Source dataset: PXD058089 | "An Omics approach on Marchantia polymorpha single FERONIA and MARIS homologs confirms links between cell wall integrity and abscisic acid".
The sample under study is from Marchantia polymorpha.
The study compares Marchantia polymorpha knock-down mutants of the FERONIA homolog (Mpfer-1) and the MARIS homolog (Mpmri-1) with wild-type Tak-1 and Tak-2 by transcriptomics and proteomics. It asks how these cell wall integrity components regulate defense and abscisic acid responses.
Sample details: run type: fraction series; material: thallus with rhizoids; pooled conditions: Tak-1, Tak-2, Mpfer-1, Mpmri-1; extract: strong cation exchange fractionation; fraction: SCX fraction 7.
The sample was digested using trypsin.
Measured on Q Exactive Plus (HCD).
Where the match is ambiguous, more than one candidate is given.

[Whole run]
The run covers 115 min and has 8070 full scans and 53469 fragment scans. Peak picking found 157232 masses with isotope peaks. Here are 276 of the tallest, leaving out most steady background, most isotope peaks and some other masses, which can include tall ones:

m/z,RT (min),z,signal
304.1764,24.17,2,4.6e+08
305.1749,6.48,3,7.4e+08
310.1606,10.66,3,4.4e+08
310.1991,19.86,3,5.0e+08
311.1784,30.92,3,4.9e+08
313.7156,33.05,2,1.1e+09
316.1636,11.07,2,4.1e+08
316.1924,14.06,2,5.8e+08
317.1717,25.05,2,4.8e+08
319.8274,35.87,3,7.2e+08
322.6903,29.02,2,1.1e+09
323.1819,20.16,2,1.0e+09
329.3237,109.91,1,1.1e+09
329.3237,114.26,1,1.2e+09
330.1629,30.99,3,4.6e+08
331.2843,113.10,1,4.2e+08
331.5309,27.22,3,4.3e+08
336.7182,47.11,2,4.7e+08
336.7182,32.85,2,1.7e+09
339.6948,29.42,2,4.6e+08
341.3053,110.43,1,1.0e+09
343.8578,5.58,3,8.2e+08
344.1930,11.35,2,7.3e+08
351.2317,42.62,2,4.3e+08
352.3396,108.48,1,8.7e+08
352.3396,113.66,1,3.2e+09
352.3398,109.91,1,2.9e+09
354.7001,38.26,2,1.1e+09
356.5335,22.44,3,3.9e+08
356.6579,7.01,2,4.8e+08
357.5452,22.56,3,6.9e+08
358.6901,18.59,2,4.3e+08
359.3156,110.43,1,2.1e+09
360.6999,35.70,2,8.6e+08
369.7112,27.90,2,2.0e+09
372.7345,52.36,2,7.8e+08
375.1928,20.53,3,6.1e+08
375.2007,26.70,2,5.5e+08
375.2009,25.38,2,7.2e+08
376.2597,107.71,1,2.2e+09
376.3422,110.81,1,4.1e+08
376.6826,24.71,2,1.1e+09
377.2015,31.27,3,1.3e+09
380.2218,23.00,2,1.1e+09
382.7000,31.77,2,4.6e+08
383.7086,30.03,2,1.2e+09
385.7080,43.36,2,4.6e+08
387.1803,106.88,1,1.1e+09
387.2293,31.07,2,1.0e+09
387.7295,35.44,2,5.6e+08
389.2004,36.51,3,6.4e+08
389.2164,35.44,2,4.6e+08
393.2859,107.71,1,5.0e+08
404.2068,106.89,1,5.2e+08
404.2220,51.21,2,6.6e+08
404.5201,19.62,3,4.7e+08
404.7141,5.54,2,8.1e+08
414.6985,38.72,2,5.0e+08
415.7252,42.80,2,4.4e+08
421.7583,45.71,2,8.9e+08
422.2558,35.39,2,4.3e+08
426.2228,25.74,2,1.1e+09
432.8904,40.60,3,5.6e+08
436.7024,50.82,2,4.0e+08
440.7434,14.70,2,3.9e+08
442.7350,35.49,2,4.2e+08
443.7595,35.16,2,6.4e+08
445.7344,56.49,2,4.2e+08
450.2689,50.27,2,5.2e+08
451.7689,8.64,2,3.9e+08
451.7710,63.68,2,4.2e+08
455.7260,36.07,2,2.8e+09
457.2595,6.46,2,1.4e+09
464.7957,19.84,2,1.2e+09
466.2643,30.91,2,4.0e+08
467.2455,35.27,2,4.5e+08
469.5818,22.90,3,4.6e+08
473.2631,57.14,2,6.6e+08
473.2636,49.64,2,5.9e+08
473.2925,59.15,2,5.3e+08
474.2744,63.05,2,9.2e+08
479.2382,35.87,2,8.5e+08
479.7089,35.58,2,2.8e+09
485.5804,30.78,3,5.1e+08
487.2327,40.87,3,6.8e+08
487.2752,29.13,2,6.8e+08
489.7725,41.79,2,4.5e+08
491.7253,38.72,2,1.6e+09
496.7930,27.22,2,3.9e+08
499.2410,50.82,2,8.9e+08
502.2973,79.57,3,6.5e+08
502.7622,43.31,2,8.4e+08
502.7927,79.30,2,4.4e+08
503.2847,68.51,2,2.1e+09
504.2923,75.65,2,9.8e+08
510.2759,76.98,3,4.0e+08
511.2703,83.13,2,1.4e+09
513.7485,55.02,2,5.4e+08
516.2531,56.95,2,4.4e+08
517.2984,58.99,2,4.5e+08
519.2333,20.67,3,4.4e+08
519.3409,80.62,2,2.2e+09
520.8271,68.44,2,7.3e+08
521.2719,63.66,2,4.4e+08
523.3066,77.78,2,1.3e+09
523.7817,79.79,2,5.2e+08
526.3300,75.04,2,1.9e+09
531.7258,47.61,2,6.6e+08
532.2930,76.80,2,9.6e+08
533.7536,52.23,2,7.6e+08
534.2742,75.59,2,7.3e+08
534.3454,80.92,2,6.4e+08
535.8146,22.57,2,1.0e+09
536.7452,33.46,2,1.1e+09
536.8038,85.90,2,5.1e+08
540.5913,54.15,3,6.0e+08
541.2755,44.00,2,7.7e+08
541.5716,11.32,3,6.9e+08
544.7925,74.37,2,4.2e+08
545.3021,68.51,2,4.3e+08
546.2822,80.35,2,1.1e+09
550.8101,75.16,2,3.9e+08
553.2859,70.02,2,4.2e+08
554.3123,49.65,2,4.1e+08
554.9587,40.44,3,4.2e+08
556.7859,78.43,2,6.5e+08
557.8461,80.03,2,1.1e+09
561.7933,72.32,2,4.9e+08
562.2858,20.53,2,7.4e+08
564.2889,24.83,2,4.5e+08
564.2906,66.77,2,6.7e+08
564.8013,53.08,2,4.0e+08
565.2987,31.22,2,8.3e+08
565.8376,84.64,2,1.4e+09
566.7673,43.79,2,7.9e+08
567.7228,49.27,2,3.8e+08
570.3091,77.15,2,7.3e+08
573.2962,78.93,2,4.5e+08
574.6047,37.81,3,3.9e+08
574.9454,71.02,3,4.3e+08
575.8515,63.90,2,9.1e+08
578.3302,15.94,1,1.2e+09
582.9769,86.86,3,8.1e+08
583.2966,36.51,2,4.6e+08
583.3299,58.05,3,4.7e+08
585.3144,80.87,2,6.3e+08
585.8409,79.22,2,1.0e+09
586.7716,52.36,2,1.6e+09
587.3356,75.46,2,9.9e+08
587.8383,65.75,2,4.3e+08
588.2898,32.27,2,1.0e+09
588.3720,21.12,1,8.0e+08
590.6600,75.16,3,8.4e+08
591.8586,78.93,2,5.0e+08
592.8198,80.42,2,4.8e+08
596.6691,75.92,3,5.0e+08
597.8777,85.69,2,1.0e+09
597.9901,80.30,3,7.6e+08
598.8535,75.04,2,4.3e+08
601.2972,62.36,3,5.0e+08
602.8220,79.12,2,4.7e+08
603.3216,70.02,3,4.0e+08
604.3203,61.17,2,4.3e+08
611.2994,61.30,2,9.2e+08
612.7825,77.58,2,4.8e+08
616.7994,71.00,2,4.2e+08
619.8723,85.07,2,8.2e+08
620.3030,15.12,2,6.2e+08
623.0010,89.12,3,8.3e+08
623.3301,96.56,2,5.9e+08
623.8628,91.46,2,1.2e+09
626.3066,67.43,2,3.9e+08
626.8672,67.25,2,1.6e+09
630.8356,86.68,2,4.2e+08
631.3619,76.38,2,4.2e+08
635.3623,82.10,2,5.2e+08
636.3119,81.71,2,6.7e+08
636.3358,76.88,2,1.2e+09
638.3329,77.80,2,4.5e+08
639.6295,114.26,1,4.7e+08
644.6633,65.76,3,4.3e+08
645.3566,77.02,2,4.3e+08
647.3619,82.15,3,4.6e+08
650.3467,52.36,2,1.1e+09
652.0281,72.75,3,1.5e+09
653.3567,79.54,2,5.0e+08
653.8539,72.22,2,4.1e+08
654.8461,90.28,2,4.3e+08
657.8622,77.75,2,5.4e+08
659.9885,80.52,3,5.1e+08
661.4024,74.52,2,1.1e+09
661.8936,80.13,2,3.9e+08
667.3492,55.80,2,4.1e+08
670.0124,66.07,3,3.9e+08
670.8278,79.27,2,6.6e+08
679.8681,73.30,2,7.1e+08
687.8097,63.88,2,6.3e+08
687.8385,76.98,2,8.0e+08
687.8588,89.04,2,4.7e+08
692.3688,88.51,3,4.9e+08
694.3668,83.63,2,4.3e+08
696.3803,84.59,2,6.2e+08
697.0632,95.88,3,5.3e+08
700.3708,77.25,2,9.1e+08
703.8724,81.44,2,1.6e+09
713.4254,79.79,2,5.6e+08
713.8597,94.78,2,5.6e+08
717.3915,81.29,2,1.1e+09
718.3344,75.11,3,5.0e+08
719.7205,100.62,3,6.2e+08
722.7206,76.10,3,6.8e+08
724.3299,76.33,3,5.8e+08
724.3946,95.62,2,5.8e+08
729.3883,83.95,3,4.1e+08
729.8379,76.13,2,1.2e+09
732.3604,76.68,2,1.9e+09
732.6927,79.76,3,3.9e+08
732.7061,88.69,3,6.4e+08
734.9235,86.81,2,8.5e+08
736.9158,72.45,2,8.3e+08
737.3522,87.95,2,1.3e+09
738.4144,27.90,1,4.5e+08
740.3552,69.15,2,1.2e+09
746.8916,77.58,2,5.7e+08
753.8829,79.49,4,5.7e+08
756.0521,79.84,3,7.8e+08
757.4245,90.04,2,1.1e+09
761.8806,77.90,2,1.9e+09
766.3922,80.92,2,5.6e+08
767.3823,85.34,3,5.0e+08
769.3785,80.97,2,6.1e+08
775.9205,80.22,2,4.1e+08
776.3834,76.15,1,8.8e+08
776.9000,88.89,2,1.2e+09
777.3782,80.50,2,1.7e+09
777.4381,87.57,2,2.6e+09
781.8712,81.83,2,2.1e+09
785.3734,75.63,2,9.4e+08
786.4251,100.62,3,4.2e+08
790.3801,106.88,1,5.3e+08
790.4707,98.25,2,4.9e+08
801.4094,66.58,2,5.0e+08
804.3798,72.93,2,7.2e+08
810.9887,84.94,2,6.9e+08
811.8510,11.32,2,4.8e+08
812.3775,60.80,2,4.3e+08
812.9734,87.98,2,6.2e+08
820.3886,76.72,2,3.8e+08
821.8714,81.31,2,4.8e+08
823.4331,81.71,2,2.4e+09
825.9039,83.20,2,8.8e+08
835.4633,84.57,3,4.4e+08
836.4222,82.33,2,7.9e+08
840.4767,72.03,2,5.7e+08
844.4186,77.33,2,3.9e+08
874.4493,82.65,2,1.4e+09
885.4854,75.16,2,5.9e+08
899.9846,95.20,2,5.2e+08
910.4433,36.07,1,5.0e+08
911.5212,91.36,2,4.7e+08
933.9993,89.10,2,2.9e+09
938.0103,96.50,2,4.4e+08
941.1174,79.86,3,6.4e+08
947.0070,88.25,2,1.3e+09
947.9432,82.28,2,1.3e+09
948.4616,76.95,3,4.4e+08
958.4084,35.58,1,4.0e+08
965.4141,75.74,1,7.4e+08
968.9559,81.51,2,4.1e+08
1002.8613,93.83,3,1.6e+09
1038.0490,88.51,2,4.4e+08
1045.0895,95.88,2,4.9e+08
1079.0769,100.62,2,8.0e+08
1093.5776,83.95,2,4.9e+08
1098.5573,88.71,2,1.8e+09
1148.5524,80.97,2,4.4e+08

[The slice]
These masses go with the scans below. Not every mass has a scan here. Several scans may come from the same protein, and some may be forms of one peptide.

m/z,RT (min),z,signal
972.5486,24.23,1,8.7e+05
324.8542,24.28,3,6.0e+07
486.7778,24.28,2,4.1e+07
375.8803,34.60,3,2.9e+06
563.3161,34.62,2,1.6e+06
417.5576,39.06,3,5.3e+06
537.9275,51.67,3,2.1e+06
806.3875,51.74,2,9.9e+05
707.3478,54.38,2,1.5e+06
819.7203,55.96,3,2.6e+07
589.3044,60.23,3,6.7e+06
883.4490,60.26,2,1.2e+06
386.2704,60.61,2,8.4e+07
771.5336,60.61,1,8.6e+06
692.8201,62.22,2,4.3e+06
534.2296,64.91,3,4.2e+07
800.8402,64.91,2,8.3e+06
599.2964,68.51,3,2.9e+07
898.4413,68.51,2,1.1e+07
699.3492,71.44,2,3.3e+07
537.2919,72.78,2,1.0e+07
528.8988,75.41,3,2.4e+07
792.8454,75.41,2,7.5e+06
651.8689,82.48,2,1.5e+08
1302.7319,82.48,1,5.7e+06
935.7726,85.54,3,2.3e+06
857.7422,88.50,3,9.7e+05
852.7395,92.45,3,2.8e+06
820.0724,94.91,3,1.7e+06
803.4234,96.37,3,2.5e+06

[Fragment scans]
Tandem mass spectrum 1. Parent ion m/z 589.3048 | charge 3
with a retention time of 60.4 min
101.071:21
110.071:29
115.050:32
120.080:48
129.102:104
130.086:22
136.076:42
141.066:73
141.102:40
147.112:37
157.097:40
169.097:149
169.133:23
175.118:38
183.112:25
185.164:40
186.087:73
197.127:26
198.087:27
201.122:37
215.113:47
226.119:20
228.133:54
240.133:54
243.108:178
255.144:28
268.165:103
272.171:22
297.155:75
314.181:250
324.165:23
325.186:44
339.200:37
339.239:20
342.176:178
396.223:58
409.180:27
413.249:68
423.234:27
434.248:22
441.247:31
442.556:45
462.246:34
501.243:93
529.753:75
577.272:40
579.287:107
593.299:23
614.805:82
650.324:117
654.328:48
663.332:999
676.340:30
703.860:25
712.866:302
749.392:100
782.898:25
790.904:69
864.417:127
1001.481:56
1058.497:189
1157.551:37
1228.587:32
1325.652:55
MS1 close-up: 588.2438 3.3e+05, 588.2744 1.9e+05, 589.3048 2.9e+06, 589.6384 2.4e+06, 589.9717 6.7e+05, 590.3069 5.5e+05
Fragment matches:
175.118 → y1 +R
272.171 → y2 +P
593.299 → y5 +GYT
297.155 → y5++
650.324 → y6 +G
749.392 → y7 +V
864.417 → y8 +D
1001.481 → y9 +H
501.243 → y9++
1058.497 → y10 +G
529.753 → y10++
579.287 → y11++ +V
614.805 → y12++ +A
1325.652 → y13 +P
663.332 → y13++
712.866 → y14++ +V
790.904 → y16++ +GV
115.050 → b2 +GG
186.087 → b3 +A
243.108 → b4 +G
342.176 → b5 +V
441.247 → b6 +V
255.144 → y2-NH3
654.328 → y13-H2O++
703.860 → y14-H2O++
324.165 → b5-H2O
423.234 → b6-H2O
215.113 → a4
314.181 → a5
413.249 → a6
129.102 → GV-CO internal
141.102 → PA-CO internal
157.097 → GV internal
169.097 → PA internal
169.133 → VP-CO internal
197.127 → VP internal
228.133 → AGV internal
268.165 → VPA internal
325.186 → PAVG internal
409.180 → VGHD internal
462.246 → PAVGH internal
577.272 → PAVGHD internal
110.071 → Imm-H
136.076 → Imm-Y
Call: GGAGVVPAVGHDVGGYTPR
Posterior probability: 0.99

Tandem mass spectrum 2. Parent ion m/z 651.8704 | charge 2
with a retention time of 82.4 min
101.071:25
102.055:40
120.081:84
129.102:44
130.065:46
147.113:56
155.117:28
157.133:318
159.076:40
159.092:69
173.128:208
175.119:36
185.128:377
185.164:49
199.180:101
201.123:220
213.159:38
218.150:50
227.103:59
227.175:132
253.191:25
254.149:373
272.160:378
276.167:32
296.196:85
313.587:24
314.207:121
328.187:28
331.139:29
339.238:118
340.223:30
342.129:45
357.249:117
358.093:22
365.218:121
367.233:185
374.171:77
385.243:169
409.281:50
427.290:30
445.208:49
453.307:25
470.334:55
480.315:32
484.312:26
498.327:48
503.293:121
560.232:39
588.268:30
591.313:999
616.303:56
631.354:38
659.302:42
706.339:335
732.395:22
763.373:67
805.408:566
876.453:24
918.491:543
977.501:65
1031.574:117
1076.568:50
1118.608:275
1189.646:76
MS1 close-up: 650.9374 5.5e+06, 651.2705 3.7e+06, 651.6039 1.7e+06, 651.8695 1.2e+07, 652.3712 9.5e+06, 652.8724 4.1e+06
Fragment matches:
147.113 → y1 +K
218.150 → y2 +A
365.218 → y3 +F
591.313 → y5 +PE
706.339 → y6 +D
805.408 → y7 +V
918.491 → y8 +L
1031.574 → y9 +L
1118.608 → y10 +S
1189.646 → y11 +A
185.128 → b2 +LA
272.160 → b3 +S
385.243 → b4 +L
498.327 → b5 +L
129.102 → y1-H2O
201.123 → y2-NH3
254.149 → b3-H2O
367.233 → b4-H2O
480.315 → b5-H2O
157.133 → a2
357.249 → a4
470.334 → a5
159.076 → AS internal
185.164 → LV-CO internal
199.180 → LL-CO internal
213.159 → LV internal
227.103 → PE internal
227.175 → LL internal
296.196 → SLL-H2O internal
314.207 → SLL internal
328.187 → LVD internal
342.129 → DPE internal
374.171 → PEF internal
445.208 → PEFA internal
102.055 → Imm-E
120.081 → Imm-F
Call: LASLLVDPEFAK
Posterior probability: 0.99

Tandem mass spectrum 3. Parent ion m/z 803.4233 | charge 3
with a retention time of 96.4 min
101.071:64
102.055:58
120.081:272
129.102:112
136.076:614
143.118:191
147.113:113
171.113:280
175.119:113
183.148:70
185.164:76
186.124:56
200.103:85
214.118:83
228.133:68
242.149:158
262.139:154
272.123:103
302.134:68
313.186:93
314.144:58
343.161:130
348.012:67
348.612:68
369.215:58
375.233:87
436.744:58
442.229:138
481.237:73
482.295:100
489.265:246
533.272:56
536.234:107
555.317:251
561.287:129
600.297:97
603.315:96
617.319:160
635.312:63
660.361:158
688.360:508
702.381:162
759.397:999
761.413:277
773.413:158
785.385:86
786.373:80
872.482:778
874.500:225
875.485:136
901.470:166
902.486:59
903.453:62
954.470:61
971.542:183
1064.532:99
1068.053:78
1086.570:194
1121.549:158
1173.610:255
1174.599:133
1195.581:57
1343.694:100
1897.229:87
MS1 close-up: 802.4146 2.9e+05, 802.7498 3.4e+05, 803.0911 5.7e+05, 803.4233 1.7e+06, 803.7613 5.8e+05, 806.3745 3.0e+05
Fragment matches:
147.113 → y1 +K
262.139 → y2 +D
489.265 → y4 +NI
617.319 → y5 +Q
688.360 → y6 +A
759.397 → y7 +A
872.482 → y8 +I
436.744 → y8++
971.542 → y9 +V
1086.570 → y10 +D
1173.610 → y11 +S
1343.694 → y13 +GL
171.113 → b2 +VA
242.149 → b3 +A
313.186 → b4 +A
442.229 → b5 +E
555.317 → b6 +I
702.381 → b7 +F
773.413 → b8 +A
901.470 → b9 +Q
1064.532 → b10 +Y
1121.549 → b11 +G
129.102 → y1-H2O
600.297 → y5-NH3
143.118 → a2
200.103 → AQ internal
214.118 → AAA internal
228.133 → NI internal
272.123 → AAE internal
302.134 → SDV internal
314.144 → AQN internal
343.161 → NID internal
101.071 → Imm-Q
102.055 → Imm-E
120.081 → Imm-F
136.076 → Imm-Y
Call: VAAAEIFAQYGLSDVIAAQNIDK as its M+1 isotope
Posterior probability: 0.99

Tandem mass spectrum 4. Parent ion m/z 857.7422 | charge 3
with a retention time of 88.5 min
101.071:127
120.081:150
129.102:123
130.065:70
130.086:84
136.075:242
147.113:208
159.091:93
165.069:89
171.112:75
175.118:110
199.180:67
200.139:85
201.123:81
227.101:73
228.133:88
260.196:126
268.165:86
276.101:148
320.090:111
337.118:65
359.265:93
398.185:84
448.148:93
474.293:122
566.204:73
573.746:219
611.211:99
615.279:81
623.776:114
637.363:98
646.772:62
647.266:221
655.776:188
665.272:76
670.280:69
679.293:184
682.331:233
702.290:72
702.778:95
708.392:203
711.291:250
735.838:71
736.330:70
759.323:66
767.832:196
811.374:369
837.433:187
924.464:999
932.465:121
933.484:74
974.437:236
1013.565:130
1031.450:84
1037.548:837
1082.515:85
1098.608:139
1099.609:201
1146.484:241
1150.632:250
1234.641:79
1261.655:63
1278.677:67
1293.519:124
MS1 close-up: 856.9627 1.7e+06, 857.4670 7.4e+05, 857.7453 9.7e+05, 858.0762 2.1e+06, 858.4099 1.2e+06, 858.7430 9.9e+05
Fragment matches:
147.113 → y1 +K
260.196 → y2 +L
359.265 → y3 +V
474.293 → y4 +D
708.392 → y6 +AY
837.433 → y7 +E
924.464 → y8 +S
1037.548 → y9 +I
1150.632 → y10 +L
398.185 → b3 +M[+15.9949]IH
682.331 → b6 +NGI
811.374 → b7 +E
974.437 → b8 +Y
1031.450 → b9 +G
1146.484 → b10 +D
573.746 → b10++
1293.519 → b11 +M[+15.9949]
647.266 → b11++
711.291 → b12++ +Q
767.832 → b13++ +L
129.102 → y1-H2O
130.086 → y1-NH3
1261.655 → y11-NH3
702.290 → b12-H2O++
702.778 → b12-NH3++
759.323 → b13-NH3++
171.112 → GI internal
201.123 → IS internal
276.101 → M[+15.9949]Q internal
320.090 → GDM[+15.9949] internal
448.148 → GDM[+15.9949]Q internal
101.071 → Imm-Q
136.075 → Imm-Y
Call: M[+15.9949]IHNGIEYGDM[+15.9949]QLISEAYDVLK
Posterior probability: 0.99

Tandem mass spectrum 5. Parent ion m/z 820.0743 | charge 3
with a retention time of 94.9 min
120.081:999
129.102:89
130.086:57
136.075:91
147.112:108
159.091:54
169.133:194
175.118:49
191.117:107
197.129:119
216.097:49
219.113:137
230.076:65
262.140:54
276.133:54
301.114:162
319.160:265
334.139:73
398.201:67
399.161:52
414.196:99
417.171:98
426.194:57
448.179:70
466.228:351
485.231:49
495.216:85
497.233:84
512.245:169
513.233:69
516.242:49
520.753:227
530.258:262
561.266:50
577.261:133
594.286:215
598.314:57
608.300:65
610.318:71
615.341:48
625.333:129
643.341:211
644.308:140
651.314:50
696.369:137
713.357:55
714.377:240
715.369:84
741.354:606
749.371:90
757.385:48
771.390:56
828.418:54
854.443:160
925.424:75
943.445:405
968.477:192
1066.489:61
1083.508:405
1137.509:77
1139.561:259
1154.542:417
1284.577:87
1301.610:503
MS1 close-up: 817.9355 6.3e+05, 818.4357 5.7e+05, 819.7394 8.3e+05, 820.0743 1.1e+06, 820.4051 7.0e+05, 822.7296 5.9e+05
Fragment matches: none made
Call: unassigned

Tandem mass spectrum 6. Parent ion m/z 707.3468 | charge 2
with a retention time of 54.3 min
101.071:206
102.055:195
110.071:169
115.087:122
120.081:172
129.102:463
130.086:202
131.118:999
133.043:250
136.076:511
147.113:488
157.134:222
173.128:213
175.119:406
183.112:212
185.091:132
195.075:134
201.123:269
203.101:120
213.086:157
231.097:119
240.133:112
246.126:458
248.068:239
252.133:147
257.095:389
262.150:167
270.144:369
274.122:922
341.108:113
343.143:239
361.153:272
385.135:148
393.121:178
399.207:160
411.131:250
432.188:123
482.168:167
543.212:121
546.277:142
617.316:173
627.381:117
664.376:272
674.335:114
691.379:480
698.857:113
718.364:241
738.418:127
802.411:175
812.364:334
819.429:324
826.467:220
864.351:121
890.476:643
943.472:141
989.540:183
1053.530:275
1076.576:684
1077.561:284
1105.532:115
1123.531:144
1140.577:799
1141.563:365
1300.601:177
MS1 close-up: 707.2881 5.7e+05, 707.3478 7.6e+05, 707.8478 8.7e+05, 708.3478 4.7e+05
Fragment matches:
147.113 → y1 +K
691.379 → y6
890.476 → y8 +AQ
1053.530 → y9 +Y
1140.577 → y10 +S
1300.601 → y11 +C[+57.0215]
274.122 → b2 +IC[+57.0215]
361.153 → b3 +S
129.102 → y1-H2O
130.086 → y1-NH3
627.381 → y6-CH4SO
802.411 → y7-NH3
989.540 → y9-CH4SO
1076.576 → y10-CH4SO
343.143 → b3-H2O
246.126 → a2
393.121 → C[+57.0215]SY-H2O internal
411.131 → C[+57.0215]SY internal
432.188 → GM[+15.9949]NL internal
482.168 → C[+57.0215]SYA internal
101.071 → Imm-Q
133.043 → Imm-C(cam)
136.076 → Imm-Y
Call: IC[+57.0215]SYAQGM[+15.9949]NLIK
Posterior probability: 0.99

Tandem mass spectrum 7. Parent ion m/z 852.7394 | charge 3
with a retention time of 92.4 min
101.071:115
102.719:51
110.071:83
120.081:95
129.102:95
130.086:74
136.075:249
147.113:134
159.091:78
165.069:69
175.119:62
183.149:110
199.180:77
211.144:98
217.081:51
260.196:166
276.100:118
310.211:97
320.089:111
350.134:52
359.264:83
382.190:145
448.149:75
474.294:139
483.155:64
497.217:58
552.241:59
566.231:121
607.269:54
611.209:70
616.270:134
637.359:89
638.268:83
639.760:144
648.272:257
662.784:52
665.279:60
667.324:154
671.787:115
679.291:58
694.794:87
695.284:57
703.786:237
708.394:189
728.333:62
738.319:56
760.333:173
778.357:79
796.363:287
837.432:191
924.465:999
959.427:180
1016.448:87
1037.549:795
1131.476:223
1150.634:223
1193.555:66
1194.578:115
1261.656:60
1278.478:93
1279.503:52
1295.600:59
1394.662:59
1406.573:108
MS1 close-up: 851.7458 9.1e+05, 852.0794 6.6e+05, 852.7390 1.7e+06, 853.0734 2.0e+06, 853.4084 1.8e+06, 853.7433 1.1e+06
Against scan 4, the neutral mass is about 15.01 Da lighter. Shared peaks include that scan's y2, y3, y4, y6, y7, y8, y9 and y10. Moved by the same mass: that scan's b6 to 667.324, b7 to 796.363, b8 to 959.427, b9 to 1016.448, b10 to 1131.476.
Fragment matches:
147.113 → y1 +K
260.196 → y2 +L
359.264 → y3 +V
474.294 → y4 +D
637.359 → y5 +Y
708.394 → y6 +A
837.432 → y7 +E
924.465 → y8 +S
1037.549 → y9 +I
1150.634 → y10 +L
382.190 → b3 +MIH
497.217 → b4 +N[+0.9840]
667.324 → b6 +GI
796.363 → b7 +E
959.427 → b8 +Y
1016.448 → b9 +G
1131.476 → b10 +D
639.760 → b11++ +M[+15.9949]
1406.573 → b12 +Q
703.786 → b12++
760.333 → b13++ +L
129.102 → y1-H2O
130.086 → y1-NH3
1261.656 → y11-NH3
778.357 → b7-H2O
695.284 → b12-NH3++
217.081 → SE internal
276.100 → M[+15.9949]Q internal
320.089 → GDM[+15.9949] internal
350.134 → EYG internal
448.149 → GDM[+15.9949]Q internal
483.155 → YGDM[+15.9949] internal
101.071 → Imm-Q
110.071 → Imm-H
136.075 → Imm-Y
Call: MIHN[+0.9840]GIEYGDM[+15.9949]QLISEAYDVLK
Posterior probability: 0.98

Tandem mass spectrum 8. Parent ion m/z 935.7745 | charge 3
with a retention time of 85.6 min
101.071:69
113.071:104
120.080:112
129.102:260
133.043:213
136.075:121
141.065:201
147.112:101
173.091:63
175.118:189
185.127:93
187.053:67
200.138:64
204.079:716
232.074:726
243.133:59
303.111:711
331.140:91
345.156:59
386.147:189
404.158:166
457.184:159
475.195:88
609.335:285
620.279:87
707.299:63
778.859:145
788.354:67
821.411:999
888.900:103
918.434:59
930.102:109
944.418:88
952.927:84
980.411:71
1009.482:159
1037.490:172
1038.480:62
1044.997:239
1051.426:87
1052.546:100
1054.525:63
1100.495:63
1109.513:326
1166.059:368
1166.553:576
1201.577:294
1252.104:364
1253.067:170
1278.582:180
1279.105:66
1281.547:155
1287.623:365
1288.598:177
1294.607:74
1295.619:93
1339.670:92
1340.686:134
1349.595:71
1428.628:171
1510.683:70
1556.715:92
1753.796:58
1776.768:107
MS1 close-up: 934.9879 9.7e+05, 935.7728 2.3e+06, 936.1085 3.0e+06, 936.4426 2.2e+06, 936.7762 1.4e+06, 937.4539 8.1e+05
Fragment matches:
175.118 → y1 +R
609.335 → y5
821.411 → y7 +PD
1037.490 → y9 +TD
1281.547 → y11 +DE
1428.628 → y12 +F
1556.715 → y13 +K
778.859 → y13++
888.900 → y15++ +GY
952.927 → y16++ +Q
1009.482 → y17++ +L
1044.997 → y18++ +A
1109.513 → y19++ +E
1166.059 → y20++ +L
1201.577 → y21++ +A
1252.104 → y22++ +T
1287.623 → y23++ +A
232.074 → b2 +C[+57.0215]A
303.111 → b3 +A
404.158 → b4 +T
475.195 → b5 +A
788.354 → b8 +LEA
918.434 → y8-H2O
944.418 → y16-NH3++
1100.495 → y19-H2O++
1279.105 → y23-NH3++
386.147 → b4-H2O
457.184 → b5-H2O
133.043 → a1
204.079 → a2
930.102 → p-NH3+++
173.091 → AT internal
185.127 → AL internal
243.133 → LE internal
101.071 → Imm-Q
120.080 → Imm-F
136.075 → Imm-Y
1166.553 → y20++ iso1
Call: C[+57.0215]AATALEALQGYKFDETDPDSYALR
Posterior probability: 0.99

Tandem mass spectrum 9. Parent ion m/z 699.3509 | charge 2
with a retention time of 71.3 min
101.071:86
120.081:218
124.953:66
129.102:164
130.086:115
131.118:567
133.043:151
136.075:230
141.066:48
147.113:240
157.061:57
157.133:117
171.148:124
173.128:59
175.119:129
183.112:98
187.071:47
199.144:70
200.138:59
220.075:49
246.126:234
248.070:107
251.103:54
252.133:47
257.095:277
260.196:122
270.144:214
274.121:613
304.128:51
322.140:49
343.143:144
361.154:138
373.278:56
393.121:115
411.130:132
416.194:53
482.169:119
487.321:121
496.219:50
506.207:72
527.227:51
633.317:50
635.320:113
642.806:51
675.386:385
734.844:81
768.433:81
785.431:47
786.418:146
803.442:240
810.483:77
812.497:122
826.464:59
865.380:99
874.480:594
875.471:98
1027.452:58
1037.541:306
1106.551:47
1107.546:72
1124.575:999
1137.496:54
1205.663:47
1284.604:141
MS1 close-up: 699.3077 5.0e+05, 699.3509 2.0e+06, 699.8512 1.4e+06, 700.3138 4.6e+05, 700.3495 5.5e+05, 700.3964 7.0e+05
Against scan 6, the neutral mass is about 15.99 Da lighter. Shared peaks include that scan's b2, b3 and y1. Shifted by that mass: that scan's y6 to 675.386, y8 to 874.480, y9 to 1037.541, y10 to 1124.575, y11 to 1284.604.
Fragment matches:
147.113 → y1 +K
260.196 → y2 +I
373.278 → y3 +L
487.321 → y4 +N
675.386 → y6 +GM
803.442 → y7 +Q
874.480 → y8 +A
1037.541 → y9 +Y
1124.575 → y10 +S
1284.604 → y11 +C[+57.0215]
642.806 → y11++
274.121 → b2 +IC[+57.0215]
361.154 → b3 +S
129.102 → y1-H2O
130.086 → y1-NH3
786.418 → y7-NH3
1107.546 → y10-NH3
343.143 → b3-H2O
506.207 → b4-H2O
246.126 → a2
220.075 → C[+57.0215]S-CO internal
248.070 → C[+57.0215]S internal
251.103 → SY internal
304.128 → SYA-H2O internal
322.140 → SYA internal
393.121 → C[+57.0215]SY-H2O internal
411.130 → C[+57.0215]SY internal
416.194 → GMNL internal
482.169 → C[+57.0215]SYA internal
101.071 → Imm-Q
133.043 → Imm-C(cam)
136.075 → Imm-Y
Call: IC[+57.0215]SYAQGMNLIK
Posterior probability: 0.99

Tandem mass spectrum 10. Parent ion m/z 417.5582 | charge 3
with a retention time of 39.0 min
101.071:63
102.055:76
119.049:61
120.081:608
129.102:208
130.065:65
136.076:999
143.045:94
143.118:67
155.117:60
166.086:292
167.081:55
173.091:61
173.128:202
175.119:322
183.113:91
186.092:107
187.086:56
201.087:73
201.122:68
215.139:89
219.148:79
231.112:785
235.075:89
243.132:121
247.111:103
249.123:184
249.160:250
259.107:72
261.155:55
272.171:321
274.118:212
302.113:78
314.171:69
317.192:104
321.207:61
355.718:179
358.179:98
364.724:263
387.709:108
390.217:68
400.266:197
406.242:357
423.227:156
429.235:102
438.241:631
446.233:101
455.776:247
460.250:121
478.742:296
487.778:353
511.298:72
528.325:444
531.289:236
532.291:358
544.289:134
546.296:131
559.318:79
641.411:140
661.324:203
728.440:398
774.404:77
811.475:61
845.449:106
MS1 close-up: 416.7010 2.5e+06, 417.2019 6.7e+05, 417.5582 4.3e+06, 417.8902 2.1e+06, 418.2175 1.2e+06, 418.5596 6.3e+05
Fragment matches:
175.119 → y1 +R
272.171 → y2 +P
400.266 → y3 +K
528.325 → y4 +Q
641.411 → y5 +I
321.207 → y5++
728.440 → y6 +S
364.724 → y6++
438.241 → y7++ +M[+15.9949]
487.778 → y8++ +V
511.298 → y4-NH3
355.718 → y6-H2O++
811.475 → y7-CH4SO
406.242 → y7-CH4SO++
429.235 → y7-H2O++
455.776 → y8-CH4SO++
259.107 → b2-H2O
358.179 → b3-H2O
102.055 → a1
249.123 → a2
101.071 → Imm-Q
120.081 → Imm-F
Call: EFVM[+15.9949]SIQKPR
Posterior probability: 0.99
Probable second peptide in the scan: YLEALDKQDR (3+, m/z 417.55): y4 546.296, y5 661.324, y6 774.404, y7 845.449

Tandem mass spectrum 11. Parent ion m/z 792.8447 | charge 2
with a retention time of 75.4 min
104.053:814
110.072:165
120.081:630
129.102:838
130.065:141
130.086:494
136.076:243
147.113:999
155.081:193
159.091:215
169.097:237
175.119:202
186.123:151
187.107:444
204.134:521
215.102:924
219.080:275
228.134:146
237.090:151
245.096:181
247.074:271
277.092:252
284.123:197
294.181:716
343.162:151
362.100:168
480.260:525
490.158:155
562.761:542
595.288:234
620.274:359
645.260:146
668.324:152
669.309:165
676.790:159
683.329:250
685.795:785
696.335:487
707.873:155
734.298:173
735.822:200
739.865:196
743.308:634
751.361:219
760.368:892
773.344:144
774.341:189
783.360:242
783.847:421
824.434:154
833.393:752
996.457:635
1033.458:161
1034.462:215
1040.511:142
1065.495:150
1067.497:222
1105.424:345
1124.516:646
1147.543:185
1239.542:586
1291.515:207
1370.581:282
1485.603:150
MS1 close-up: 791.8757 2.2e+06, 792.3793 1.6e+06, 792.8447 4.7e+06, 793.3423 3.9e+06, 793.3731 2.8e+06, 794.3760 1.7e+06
Fragment matches:
147.113 → y1 +K
294.181 → y2 +F
480.260 → y3 +W
595.288 → y4 +D
696.335 → y5 +T
833.393 → y6 +H
996.457 → y7 +Y
1067.497 → y8 +A
1124.516 → y9 +G
562.761 → y9++
1239.542 → y10 +D
620.274 → y10++
1370.581 → y11 +M
685.795 → y11++
1485.603 → y12 +D
743.308 → y12++
215.102 → b2 +VD
1105.424 → b10
1291.515 → b11 +W
129.102 → y1-H2O
130.086 → y1-NH3
676.790 → y11-H2O++
734.298 → y12-H2O++
187.107 → a2
219.080 → DM-CO internal
247.074 → DM internal
362.100 → DMD internal
104.053 → Imm-M
110.072 → Imm-H
120.081 → Imm-F
136.076 → Imm-Y
159.091 → Imm-W
Call: VDMDGAYHTDWFK
Posterior probability: 0.99

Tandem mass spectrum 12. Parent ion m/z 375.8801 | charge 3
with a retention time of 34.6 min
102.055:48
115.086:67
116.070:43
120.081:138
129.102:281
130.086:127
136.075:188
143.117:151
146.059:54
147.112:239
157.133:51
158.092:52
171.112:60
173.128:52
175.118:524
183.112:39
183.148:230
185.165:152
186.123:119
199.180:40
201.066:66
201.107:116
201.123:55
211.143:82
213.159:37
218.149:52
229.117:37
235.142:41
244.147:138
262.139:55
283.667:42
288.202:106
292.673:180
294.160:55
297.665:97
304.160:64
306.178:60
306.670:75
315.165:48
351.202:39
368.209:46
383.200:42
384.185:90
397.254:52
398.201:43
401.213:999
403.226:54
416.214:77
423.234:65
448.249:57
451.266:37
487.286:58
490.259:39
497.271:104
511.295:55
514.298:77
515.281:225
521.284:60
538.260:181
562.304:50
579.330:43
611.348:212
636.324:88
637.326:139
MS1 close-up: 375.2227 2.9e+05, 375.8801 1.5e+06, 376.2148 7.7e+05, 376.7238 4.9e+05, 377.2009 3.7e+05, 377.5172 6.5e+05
Fragment matches:
175.118 → y1 +R
304.160 → y2 +E
401.213 → y3 +P
201.107 → y3++
514.298 → y4 +L
611.348 → y5 +P
306.178 → y5++
186.123 → b2 +GK
315.165 → b3 +E
416.214 → b4 +T
515.281 → b5 +V
306.670 → b6++ +P
158.092 → y1-NH3
383.200 → y3-H2O
384.185 → y3-NH3
398.201 → b4-H2O
497.271 → b5-H2O
297.665 → b6-H2O++
403.226 → b8-NH3++
487.286 → a5
173.128 → TV-CO internal
183.112 → TV-H2O internal
183.148 → PL-CO internal
201.123 → TV internal
211.143 → PL internal
102.055 → Imm-E
Call: GKETVPLPER
Posterior probability: 0.99

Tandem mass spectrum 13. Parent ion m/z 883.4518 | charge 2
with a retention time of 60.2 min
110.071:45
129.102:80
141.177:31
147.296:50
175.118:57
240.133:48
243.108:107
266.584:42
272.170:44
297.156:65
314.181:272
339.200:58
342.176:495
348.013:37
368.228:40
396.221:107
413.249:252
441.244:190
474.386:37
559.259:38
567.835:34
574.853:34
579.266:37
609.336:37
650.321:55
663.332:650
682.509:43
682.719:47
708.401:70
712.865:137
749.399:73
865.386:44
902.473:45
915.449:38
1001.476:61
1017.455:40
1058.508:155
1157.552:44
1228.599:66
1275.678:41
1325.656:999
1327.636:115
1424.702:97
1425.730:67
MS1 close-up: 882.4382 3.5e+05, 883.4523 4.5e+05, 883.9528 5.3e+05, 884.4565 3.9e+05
The same neutral mass as scan 1, at another charge and at about the same time. The peaks in common include that scan's y2, y6, y7, y9, y10, y13, y13++ and y14++.
Fragment matches:
175.118 → y1 +R
272.170 → y2 +P
650.321 → y6
749.399 → y7 +V
1001.476 → y9 +HD
1058.508 → y10 +G
1157.552 → y11 +V
1228.599 → y12 +A
1325.656 → y13 +P
663.332 → y13++
1424.702 → y14 +V
712.865 → y14++
243.108 → b4
342.176 → b5 +V
441.244 → b6 +V
609.336 → b8 +PA
708.401 → b9 +V
902.473 → b11 +GH
314.181 → a5
413.249 → a6
110.071 → Imm-H
Call: GGAGVVPAVGHDVGGYTPR
Posterior probability: 0.99

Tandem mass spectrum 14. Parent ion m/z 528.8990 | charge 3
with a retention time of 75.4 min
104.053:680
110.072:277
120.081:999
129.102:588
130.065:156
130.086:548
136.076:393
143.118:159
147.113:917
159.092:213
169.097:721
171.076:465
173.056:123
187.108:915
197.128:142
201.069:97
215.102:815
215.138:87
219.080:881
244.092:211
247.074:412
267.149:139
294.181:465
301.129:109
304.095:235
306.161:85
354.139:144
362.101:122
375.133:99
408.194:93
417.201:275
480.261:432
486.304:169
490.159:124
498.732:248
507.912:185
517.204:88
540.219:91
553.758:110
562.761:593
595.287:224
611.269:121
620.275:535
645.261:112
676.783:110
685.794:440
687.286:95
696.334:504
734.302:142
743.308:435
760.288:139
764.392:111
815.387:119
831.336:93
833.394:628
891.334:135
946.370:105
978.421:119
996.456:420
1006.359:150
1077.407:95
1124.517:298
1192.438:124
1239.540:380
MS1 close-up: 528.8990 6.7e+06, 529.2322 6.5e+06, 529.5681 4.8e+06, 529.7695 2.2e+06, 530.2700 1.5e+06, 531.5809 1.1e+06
Same neutral mass as scan 11, in a different charge state and at about the same time. The peaks in common include that scan's y6, y7, y9, y9++, y10, y10++, y11++ and y12++.
Fragment matches:
147.113 → y1 +K
294.181 → y2 +F
480.261 → y3 +W
595.287 → y4 +D
696.334 → y5 +T
833.394 → y6 +H
417.201 → y6++
996.456 → y7 +Y
498.732 → y7++
1124.517 → y9 +GA
562.761 → y9++
1239.540 → y10 +D
620.275 → y10++
685.794 → y11++ +M
743.308 → y12++ +D
215.102 → b2 +VD
129.102 → y1-H2O
130.086 → y1-NH3
815.387 → y6-H2O
408.194 → y6-H2O++
553.758 → y9-H2O++
611.269 → y10-H2O++
676.783 → y11-H2O++
734.302 → y12-H2O++
187.108 → a2
173.056 → DG internal
219.080 → DM-CO internal
244.092 → DGA internal
247.074 → DM internal
301.129 → YH internal
304.095 → MDG internal
354.139 → HTD internal
362.101 → DMD internal
375.133 → MDGA internal
517.204 → YHTD internal
540.219 → HTDW internal
104.053 → Imm-M
110.072 → Imm-H
120.081 → Imm-F
136.076 → Imm-Y
159.092 → Imm-W
Call: VDMDGAYHTDWFK
Posterior probability: 0.99

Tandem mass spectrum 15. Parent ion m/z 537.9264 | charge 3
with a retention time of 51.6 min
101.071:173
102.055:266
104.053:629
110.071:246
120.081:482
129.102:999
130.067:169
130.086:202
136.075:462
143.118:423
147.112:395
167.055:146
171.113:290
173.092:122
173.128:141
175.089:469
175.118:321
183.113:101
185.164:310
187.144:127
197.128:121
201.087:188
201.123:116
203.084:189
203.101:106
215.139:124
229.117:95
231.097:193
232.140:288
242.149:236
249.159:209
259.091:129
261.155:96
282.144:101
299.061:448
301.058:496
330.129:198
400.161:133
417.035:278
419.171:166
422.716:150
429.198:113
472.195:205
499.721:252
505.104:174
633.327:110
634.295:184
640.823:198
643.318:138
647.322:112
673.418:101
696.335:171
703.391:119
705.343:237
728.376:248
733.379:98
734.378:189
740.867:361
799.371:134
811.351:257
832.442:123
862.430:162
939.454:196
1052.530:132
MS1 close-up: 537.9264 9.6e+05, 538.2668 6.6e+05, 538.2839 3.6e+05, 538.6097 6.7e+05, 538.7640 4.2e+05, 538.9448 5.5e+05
Fragment matches:
147.112 → y1 +K
261.155 → y2 +N
696.335 → y6
811.351 → y7 +D
939.454 → y8 +K
1052.530 → y9 +I
640.823 → y11++ +EV
705.343 → y12++ +E
740.867 → y13++ +A
203.084 → b2 +MA
129.102 → y1-H2O
130.086 → y1-NH3
175.089 → a2
330.129 → AEE internal
429.198 → AEEV internal
102.055 → Imm-E
104.053 → Imm-M
136.075 → Imm-Y
Call: MAEEVIKDYANSNK
Posterior probability: 0.99

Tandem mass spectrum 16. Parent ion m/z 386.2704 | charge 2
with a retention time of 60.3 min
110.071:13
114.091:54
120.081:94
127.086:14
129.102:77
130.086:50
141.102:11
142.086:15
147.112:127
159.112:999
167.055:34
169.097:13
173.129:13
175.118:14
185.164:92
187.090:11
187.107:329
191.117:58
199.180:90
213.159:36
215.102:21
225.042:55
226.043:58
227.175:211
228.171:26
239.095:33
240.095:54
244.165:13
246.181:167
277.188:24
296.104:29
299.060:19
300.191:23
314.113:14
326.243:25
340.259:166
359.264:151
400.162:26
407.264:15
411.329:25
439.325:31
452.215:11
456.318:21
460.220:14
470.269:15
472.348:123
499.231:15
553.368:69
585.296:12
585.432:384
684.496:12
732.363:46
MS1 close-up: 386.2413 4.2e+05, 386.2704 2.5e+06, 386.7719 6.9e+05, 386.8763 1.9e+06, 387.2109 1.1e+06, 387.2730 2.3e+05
Fragment matches:
147.112 → y1 +K
246.181 → y2 +V
359.264 → y3 +L
472.348 → y4 +I
585.432 → y5 +I
684.496 → y6 +V
187.107 → b2 +SV
300.191 → b3 +I
129.102 → y1-H2O
130.086 → y1-NH3
228.171 → y2-H2O
169.097 → b2-H2O
159.112 → a2
185.164 → VI-CO internal
199.180 → II-CO internal
213.159 → VI internal
227.175 → II internal
326.243 → VII internal
340.259 → IIL internal
439.325 → VIIL internal
Call: SVIILVK
Posterior probability: 0.99

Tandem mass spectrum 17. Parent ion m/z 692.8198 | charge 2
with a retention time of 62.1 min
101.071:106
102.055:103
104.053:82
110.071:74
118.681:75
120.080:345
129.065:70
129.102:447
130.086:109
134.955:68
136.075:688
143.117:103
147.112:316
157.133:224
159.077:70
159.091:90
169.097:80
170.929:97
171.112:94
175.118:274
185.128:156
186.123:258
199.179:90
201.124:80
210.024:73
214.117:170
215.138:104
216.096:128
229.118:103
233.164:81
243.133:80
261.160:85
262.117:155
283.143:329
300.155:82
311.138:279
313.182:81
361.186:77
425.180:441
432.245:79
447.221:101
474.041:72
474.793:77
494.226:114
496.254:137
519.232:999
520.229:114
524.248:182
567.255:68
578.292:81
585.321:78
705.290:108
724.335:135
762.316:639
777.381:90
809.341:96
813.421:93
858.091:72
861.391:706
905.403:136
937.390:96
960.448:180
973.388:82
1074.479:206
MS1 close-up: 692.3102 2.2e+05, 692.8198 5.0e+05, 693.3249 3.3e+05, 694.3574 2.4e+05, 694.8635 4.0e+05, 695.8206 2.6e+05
Fragment matches:
175.118 → y1 +R
519.232 → y4 +PSC[+57.0215]
705.290 → y6 +AD
762.316 → y7 +G
861.391 → y8 +V
960.448 → y9 +V
311.138 → b2 +YF
425.180 → b3 +N
524.248 → b4 +V
283.143 → a2
496.254 → a4
101.071 → GA-CO internal
129.065 → GA internal
186.123 → NV-CO internal
214.117 → NV internal
262.117 → FN internal
361.186 → FNV internal
120.080 → Imm-F
136.075 → Imm-Y
Call: YFNVVGADPSC[+57.0215]R
Posterior probability: 0.99

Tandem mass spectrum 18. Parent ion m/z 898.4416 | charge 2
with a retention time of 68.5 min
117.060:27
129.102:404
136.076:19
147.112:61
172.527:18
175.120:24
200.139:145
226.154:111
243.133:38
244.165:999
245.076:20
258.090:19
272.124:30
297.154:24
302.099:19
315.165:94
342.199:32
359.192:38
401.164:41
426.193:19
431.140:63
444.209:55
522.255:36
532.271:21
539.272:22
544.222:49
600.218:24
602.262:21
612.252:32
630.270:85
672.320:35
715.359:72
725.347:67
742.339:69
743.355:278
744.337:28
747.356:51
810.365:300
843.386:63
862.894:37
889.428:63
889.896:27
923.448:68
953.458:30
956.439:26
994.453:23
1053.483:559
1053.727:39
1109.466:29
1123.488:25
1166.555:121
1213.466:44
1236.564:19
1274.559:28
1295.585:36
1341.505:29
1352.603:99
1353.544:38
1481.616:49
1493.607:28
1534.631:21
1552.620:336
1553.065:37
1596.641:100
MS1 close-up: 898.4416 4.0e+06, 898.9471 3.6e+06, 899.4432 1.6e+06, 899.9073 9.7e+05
Fragment matches:
147.112 → y1 +K
244.165 → y2 +P
359.192 → y3 +D
522.255 → y4 +Y
742.339 → y6 +GY
843.386 → y7 +T
200.139 → b2 +AK
315.165 → b3 +D
444.209 → b4 +E
630.270 → b6 +GE
743.355 → b7 +L
129.102 → y1-H2O
226.154 → y2-H2O
297.154 → b3-H2O
426.193 → b4-H2O
725.347 → b7-H2O
715.359 → a7
889.428 → p-H2O++
302.099 → DEG internal
431.140 → DEGE internal
136.076 → Imm-Y
Call: AKDEGELPLTGYYDPK
Posterior probability: 0.99

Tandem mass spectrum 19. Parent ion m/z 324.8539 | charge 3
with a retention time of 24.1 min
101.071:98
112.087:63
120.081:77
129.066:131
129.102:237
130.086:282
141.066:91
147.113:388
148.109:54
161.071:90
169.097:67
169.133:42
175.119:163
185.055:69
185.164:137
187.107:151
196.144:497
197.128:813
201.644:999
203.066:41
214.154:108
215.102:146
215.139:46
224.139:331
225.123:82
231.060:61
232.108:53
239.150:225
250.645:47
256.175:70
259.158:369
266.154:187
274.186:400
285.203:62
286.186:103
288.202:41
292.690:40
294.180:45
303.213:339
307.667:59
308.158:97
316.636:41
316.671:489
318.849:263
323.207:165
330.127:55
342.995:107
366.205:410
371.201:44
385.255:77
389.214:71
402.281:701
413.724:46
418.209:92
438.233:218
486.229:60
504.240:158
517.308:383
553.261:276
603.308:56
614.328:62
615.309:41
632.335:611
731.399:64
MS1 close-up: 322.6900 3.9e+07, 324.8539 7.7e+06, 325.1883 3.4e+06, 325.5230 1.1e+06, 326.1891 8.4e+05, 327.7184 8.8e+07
Fragment matches:
147.113 → y1 +K
303.213 → y2 +R
402.281 → y3 +V
201.644 → y3++
517.308 → y4 +D
259.158 → y4++
632.335 → y5 +D
316.671 → y5++
731.399 → y6 +V
366.205 → y6++
413.724 → b7++
129.102 → y1-H2O
130.086 → y1-NH3
285.203 → y2-H2O
286.186 → y2-NH3
385.255 → y3-NH3
250.645 → y4-NH3++
614.328 → y5-H2O
615.309 → y5-NH3
307.667 → y5-H2O++
308.158 → y5-NH3++
224.139 → b2-H2O
225.123 → b2-NH3
323.207 → b3-H2O
438.233 → b4-H2O
553.261 → b5-H2O
101.071 → a1
214.154 → a2
318.849 → p-H2O+++
187.107 → VD-CO internal
203.066 → DD-CO internal
215.102 → VD internal
231.060 → DD internal
256.175 → VR internal
330.127 → VDD internal
371.201 → DVR internal
486.229 → DDVR internal
112.087 → Imm-R-NH3
Call: QLVDDVRK
Posterior probability: 0.99

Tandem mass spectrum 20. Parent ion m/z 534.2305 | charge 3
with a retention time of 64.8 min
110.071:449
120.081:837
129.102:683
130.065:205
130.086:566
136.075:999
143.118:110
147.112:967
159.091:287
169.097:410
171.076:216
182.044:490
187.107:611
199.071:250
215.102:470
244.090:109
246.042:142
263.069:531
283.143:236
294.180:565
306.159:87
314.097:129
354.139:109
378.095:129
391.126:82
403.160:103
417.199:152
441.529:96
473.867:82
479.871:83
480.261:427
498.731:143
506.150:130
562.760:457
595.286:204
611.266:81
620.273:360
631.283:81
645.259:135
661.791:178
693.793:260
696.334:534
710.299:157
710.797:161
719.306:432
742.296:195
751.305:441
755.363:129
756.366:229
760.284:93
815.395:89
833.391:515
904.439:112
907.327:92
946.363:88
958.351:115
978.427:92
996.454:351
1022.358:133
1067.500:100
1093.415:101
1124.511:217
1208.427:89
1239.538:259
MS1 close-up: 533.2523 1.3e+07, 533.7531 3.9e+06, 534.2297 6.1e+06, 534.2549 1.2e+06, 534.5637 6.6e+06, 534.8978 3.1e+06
Relative to scan 14, the neutral mass is about 15.99 Da heavier. Recurring here: scan 14's y6, y6++, y7, y7++, y9, y9++, y10 and y10++. Moved by the same mass, divided by the ion's charge: scan 14's y11++ to 693.793, y12++ to 751.305.
Fragment matches:
147.112 → y1 +K
294.180 → y2 +F
480.261 → y3 +W
595.286 → y4 +D
696.334 → y5 +T
833.391 → y6 +H
417.199 → y6++
996.454 → y7 +Y
498.731 → y7++
1067.500 → y8 +A
1124.511 → y9 +G
562.760 → y9++
1239.538 → y10 +D
620.273 → y10++
693.793 → y11++ +M[+15.9949]
751.305 → y12++ +D
215.102 → b2 +VD
129.102 → y1-H2O
130.086 → y1-NH3
611.266 → y10-H2O++
661.791 → y11-CH4SO++
719.306 → y12-CH4SO++
742.296 → y12-H2O++
187.107 → a2
244.090 → DGA internal
263.069 → DM[+15.9949] internal
354.139 → HTD internal
378.095 → DM[+15.9949]D internal
391.126 → M[+15.9949]DGA internal
403.160 → TDW internal
110.071 → Imm-H
120.081 → Imm-F
136.075 → Imm-Y
159.091 → Imm-W
Call: VDM[+15.9949]DGAYHTDWFK
Posterior probability: 0.99

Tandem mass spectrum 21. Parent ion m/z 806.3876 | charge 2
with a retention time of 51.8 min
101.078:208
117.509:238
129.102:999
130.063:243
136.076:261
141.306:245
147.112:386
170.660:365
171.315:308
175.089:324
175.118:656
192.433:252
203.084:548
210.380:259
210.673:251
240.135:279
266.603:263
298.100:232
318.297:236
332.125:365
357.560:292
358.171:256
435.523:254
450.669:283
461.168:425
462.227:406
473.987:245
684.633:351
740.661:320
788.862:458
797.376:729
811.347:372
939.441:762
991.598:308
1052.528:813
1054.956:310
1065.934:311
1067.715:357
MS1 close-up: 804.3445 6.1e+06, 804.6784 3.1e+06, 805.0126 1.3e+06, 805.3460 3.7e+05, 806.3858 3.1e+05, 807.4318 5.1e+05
The same neutral mass as scan 15, in a different charge state and at about the same time. The peaks in common include that scan's b2, y1, y7, y8 and y9.
Fragment matches:
147.112 → y1 +K
462.227 → y4 +NSN
811.347 → y7 +DYA
939.441 → y8 +K
1052.528 → y9 +I
203.084 → b2 +MA
332.125 → b3 +E
461.168 → b4 +E
129.102 → y1-H2O
175.089 → a2
797.376 → p-H2O++
136.076 → Imm-Y
Call: MAEEVIKDYANSNK
Posterior probability: 0.99

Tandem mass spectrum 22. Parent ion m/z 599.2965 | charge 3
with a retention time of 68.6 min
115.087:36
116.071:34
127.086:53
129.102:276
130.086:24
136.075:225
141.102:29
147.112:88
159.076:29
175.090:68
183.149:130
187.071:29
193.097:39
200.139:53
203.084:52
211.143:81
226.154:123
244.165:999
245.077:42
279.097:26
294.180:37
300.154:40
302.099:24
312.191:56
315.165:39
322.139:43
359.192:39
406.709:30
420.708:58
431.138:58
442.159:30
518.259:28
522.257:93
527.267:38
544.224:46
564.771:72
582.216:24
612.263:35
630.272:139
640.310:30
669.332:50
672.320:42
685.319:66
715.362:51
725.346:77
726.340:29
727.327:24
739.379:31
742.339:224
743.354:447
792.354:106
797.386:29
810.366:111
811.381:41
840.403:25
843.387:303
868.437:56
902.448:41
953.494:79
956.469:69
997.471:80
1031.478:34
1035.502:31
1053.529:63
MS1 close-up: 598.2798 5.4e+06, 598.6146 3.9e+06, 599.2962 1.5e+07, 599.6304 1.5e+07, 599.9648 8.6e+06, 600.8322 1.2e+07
Same neutral mass as scan 18, at another charge and at about the same time. Shared peaks include that scan's b6, b7, y1, y2, y3, y4, y6 and y7.
Fragment matches:
147.112 → y1 +K
244.165 → y2 +P
359.192 → y3 +D
522.257 → y4 +Y
685.319 → y5 +Y
742.339 → y6 +G
843.387 → y7 +T
956.469 → y8 +L
1053.529 → y9 +P
527.267 → y9++
200.139 → b2 +AK
315.165 → b3 +D
630.272 → b6 +EGE
743.354 → b7 +L
840.403 → b8 +P
420.708 → b8++
953.494 → b9 +L
129.102 → y1-H2O
130.086 → y1-NH3
226.154 → y2-H2O
518.259 → y9-H2O++
612.263 → b6-H2O
725.346 → b7-H2O
715.362 → a7
159.076 → TG internal
183.149 → LP-CO internal
187.071 → EG internal
211.143 → LP internal
245.077 → DE internal
279.097 → YD internal
294.180 → PLT-H2O internal
300.154 → GEL internal
302.099 → DEG internal
312.191 → PLT internal
322.139 → TGY internal
431.138 → DEGE internal
442.159 → YYD internal
136.075 → Imm-Y
Call: AKDEGELPLTGYYDPK
Posterior probability: 0.99

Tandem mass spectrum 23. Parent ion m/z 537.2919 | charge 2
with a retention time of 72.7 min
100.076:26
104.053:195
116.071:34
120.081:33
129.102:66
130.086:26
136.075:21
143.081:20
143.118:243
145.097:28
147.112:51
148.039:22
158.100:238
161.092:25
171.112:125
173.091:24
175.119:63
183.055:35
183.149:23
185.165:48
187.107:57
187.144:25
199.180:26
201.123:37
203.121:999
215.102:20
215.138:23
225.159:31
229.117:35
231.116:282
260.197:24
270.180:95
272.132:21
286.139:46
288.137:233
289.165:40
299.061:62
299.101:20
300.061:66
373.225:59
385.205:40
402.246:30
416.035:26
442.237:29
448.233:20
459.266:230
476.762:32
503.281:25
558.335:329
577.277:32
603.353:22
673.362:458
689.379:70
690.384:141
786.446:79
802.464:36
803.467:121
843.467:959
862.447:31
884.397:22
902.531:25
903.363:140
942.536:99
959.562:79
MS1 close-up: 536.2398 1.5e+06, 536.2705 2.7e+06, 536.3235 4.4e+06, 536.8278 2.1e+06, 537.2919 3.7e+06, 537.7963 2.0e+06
Fragment matches:
175.119 → y1 +R
289.165 → y3 +GG
402.246 → y4 +L
459.266 → y5 +G
558.335 → y6 +V
673.362 → y7 +D
786.446 → y8 +I
843.467 → y9 +G
942.536 → y10 +V
231.116 → b2 +MV
288.137 → b3 +G
272.132 → y3-NH3
442.237 → y5-NH3
203.121 → a2
143.118 → GI-CO internal
171.112 → GI internal
187.107 → DV-CO internal
201.123 → ID-CO internal
215.102 → DV internal
229.117 → ID internal
270.180 → VGI internal
286.139 → GID internal
385.205 → VGID internal
104.053 → Imm-M
Call: MVGIDVGLGGR
Posterior probability: 0.99

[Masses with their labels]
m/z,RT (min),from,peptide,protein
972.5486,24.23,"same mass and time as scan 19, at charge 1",QLVDDVRK,"6-phosphogluconate dehydrogenase, decarboxylating (A0AAF6BSN3)"
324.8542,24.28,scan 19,QLVDDVRK,"6-phosphogluconate dehydrogenase, decarboxylating (A0AAF6BSN3)"
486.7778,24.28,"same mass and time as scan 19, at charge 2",QLVDDVRK,"6-phosphogluconate dehydrogenase, decarboxylating (A0AAF6BSN3)"
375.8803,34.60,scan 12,GKETVPLPER,UDP-glucose 4-epimerase (A0A176WTH9)
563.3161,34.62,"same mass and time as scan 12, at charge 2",GKETVPLPER,UDP-glucose 4-epimerase (A0A176WTH9)
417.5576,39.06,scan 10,EFVM[+15.9949]SIQKPR,"6-phosphogluconate dehydrogenase, decarboxylating (A0AAF6BSN3)"
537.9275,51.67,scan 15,MAEEVIKDYANSNK,UDP-glucose 4-epimerase (A0A176WTH9)
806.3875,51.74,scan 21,MAEEVIKDYANSNK,UDP-glucose 4-epimerase (A0A176WTH9)
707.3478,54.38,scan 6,IC[+57.0215]SYAQGM[+15.9949]NLIK,"6-phosphogluconate dehydrogenase, decarboxylating (A0AAF6BSN3)"
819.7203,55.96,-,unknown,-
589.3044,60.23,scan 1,GGAGVVPAVGHDVGGYTPR,RRM domain-containing protein (A0A176W6U7)
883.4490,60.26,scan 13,GGAGVVPAVGHDVGGYTPR,RRM domain-containing protein (A0A176W6U7)
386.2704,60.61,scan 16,SVIILVK,"6-phosphogluconate dehydrogenase, decarboxylating (A0AAF6BSN3)"
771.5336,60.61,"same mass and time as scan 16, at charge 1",SVIILVK,"6-phosphogluconate dehydrogenase, decarboxylating (A0AAF6BSN3)"
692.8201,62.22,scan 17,YFNVVGADPSC[+57.0215]R,UDP-glucose 4-epimerase (A0A176WTH9)
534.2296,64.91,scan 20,VDM[+15.9949]DGAYHTDWFK,"6-phosphogluconate dehydrogenase, decarboxylating (A0AAF6BSN3)"
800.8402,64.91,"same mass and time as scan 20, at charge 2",VDM[+15.9949]DGAYHTDWFK,"6-phosphogluconate dehydrogenase, decarboxylating (A0AAF6BSN3)"
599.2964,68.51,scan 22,AKDEGELPLTGYYDPK,"6-phosphogluconate dehydrogenase, decarboxylating (A0AAF6BSN3)"
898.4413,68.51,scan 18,AKDEGELPLTGYYDPK,"6-phosphogluconate dehydrogenase, decarboxylating (A0AAF6BSN3)"
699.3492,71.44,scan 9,IC[+57.0215]SYAQGMNLIK,"6-phosphogluconate dehydrogenase, decarboxylating (A0AAF6BSN3)"
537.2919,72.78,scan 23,MVGIDVGLGGR,RRM domain-containing protein (A0A176W6U7)
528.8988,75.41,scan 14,VDMDGAYHTDWFK,"6-phosphogluconate dehydrogenase, decarboxylating (A0AAF6BSN3)"
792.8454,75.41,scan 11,VDMDGAYHTDWFK,"6-phosphogluconate dehydrogenase, decarboxylating (A0AAF6BSN3)"
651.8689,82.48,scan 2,LASLLVDPEFAK,"6-phosphogluconate dehydrogenase, decarboxylating (A0AAF6BSN3)"
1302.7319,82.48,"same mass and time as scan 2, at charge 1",LASLLVDPEFAK,"6-phosphogluconate dehydrogenase, decarboxylating (A0AAF6BSN3)"
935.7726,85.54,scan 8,C[+57.0215]AATALEALQGYKFDETDPDSYALR,RRM domain-containing protein (A0A176W6U7)
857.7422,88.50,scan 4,M[+15.9949]IHNGIEYGDM[+15.9949]QLISEAYDVLK,"6-phosphogluconate dehydrogenase, decarboxylating (A0AAF6BSN3)"
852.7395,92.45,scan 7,MIHN[+0.9840]GIEYGDM[+15.9949]QLISEAYDVLK,"6-phosphogluconate dehydrogenase, decarboxylating (A0AAF6BSN3)"
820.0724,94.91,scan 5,unknown,-
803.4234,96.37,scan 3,VAAAEIFAQYGLSDVIAAQNIDK as its M+1 isotope,"6-phosphogluconate dehydrogenase, decarboxylating (A0AAF6BSN3)"

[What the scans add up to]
- Scans 1, 8, 13 and 23: 3 peptides of RRM domain-containing protein (AXG93_2490s1210, A0A176W6U7). These scans cover residues 86-104, 183-193 and 273-297 of its 339 residues.
- Scans 2, 3, 4, 6, 7, 9, 10, 11, 14, 16, 18, 19, 20 and 22: 9 peptides of 6-phosphogluconate dehydrogenase, decarboxylating (Mp_6g16320, A0AAF6BSN3). These scans cover residues 49-81, 189-210, 303-325, 327-334, 341-352, 395-406 and 467-479 of its 492 residues.
- Scans 12, 15, 17 and 21: 3 peptides of UDP-glucose 4-epimerase (AXG93_4225s1290, A0A176WTH9). These scans cover residues 25-34, 196-209 and 218-229 of its 383 residues.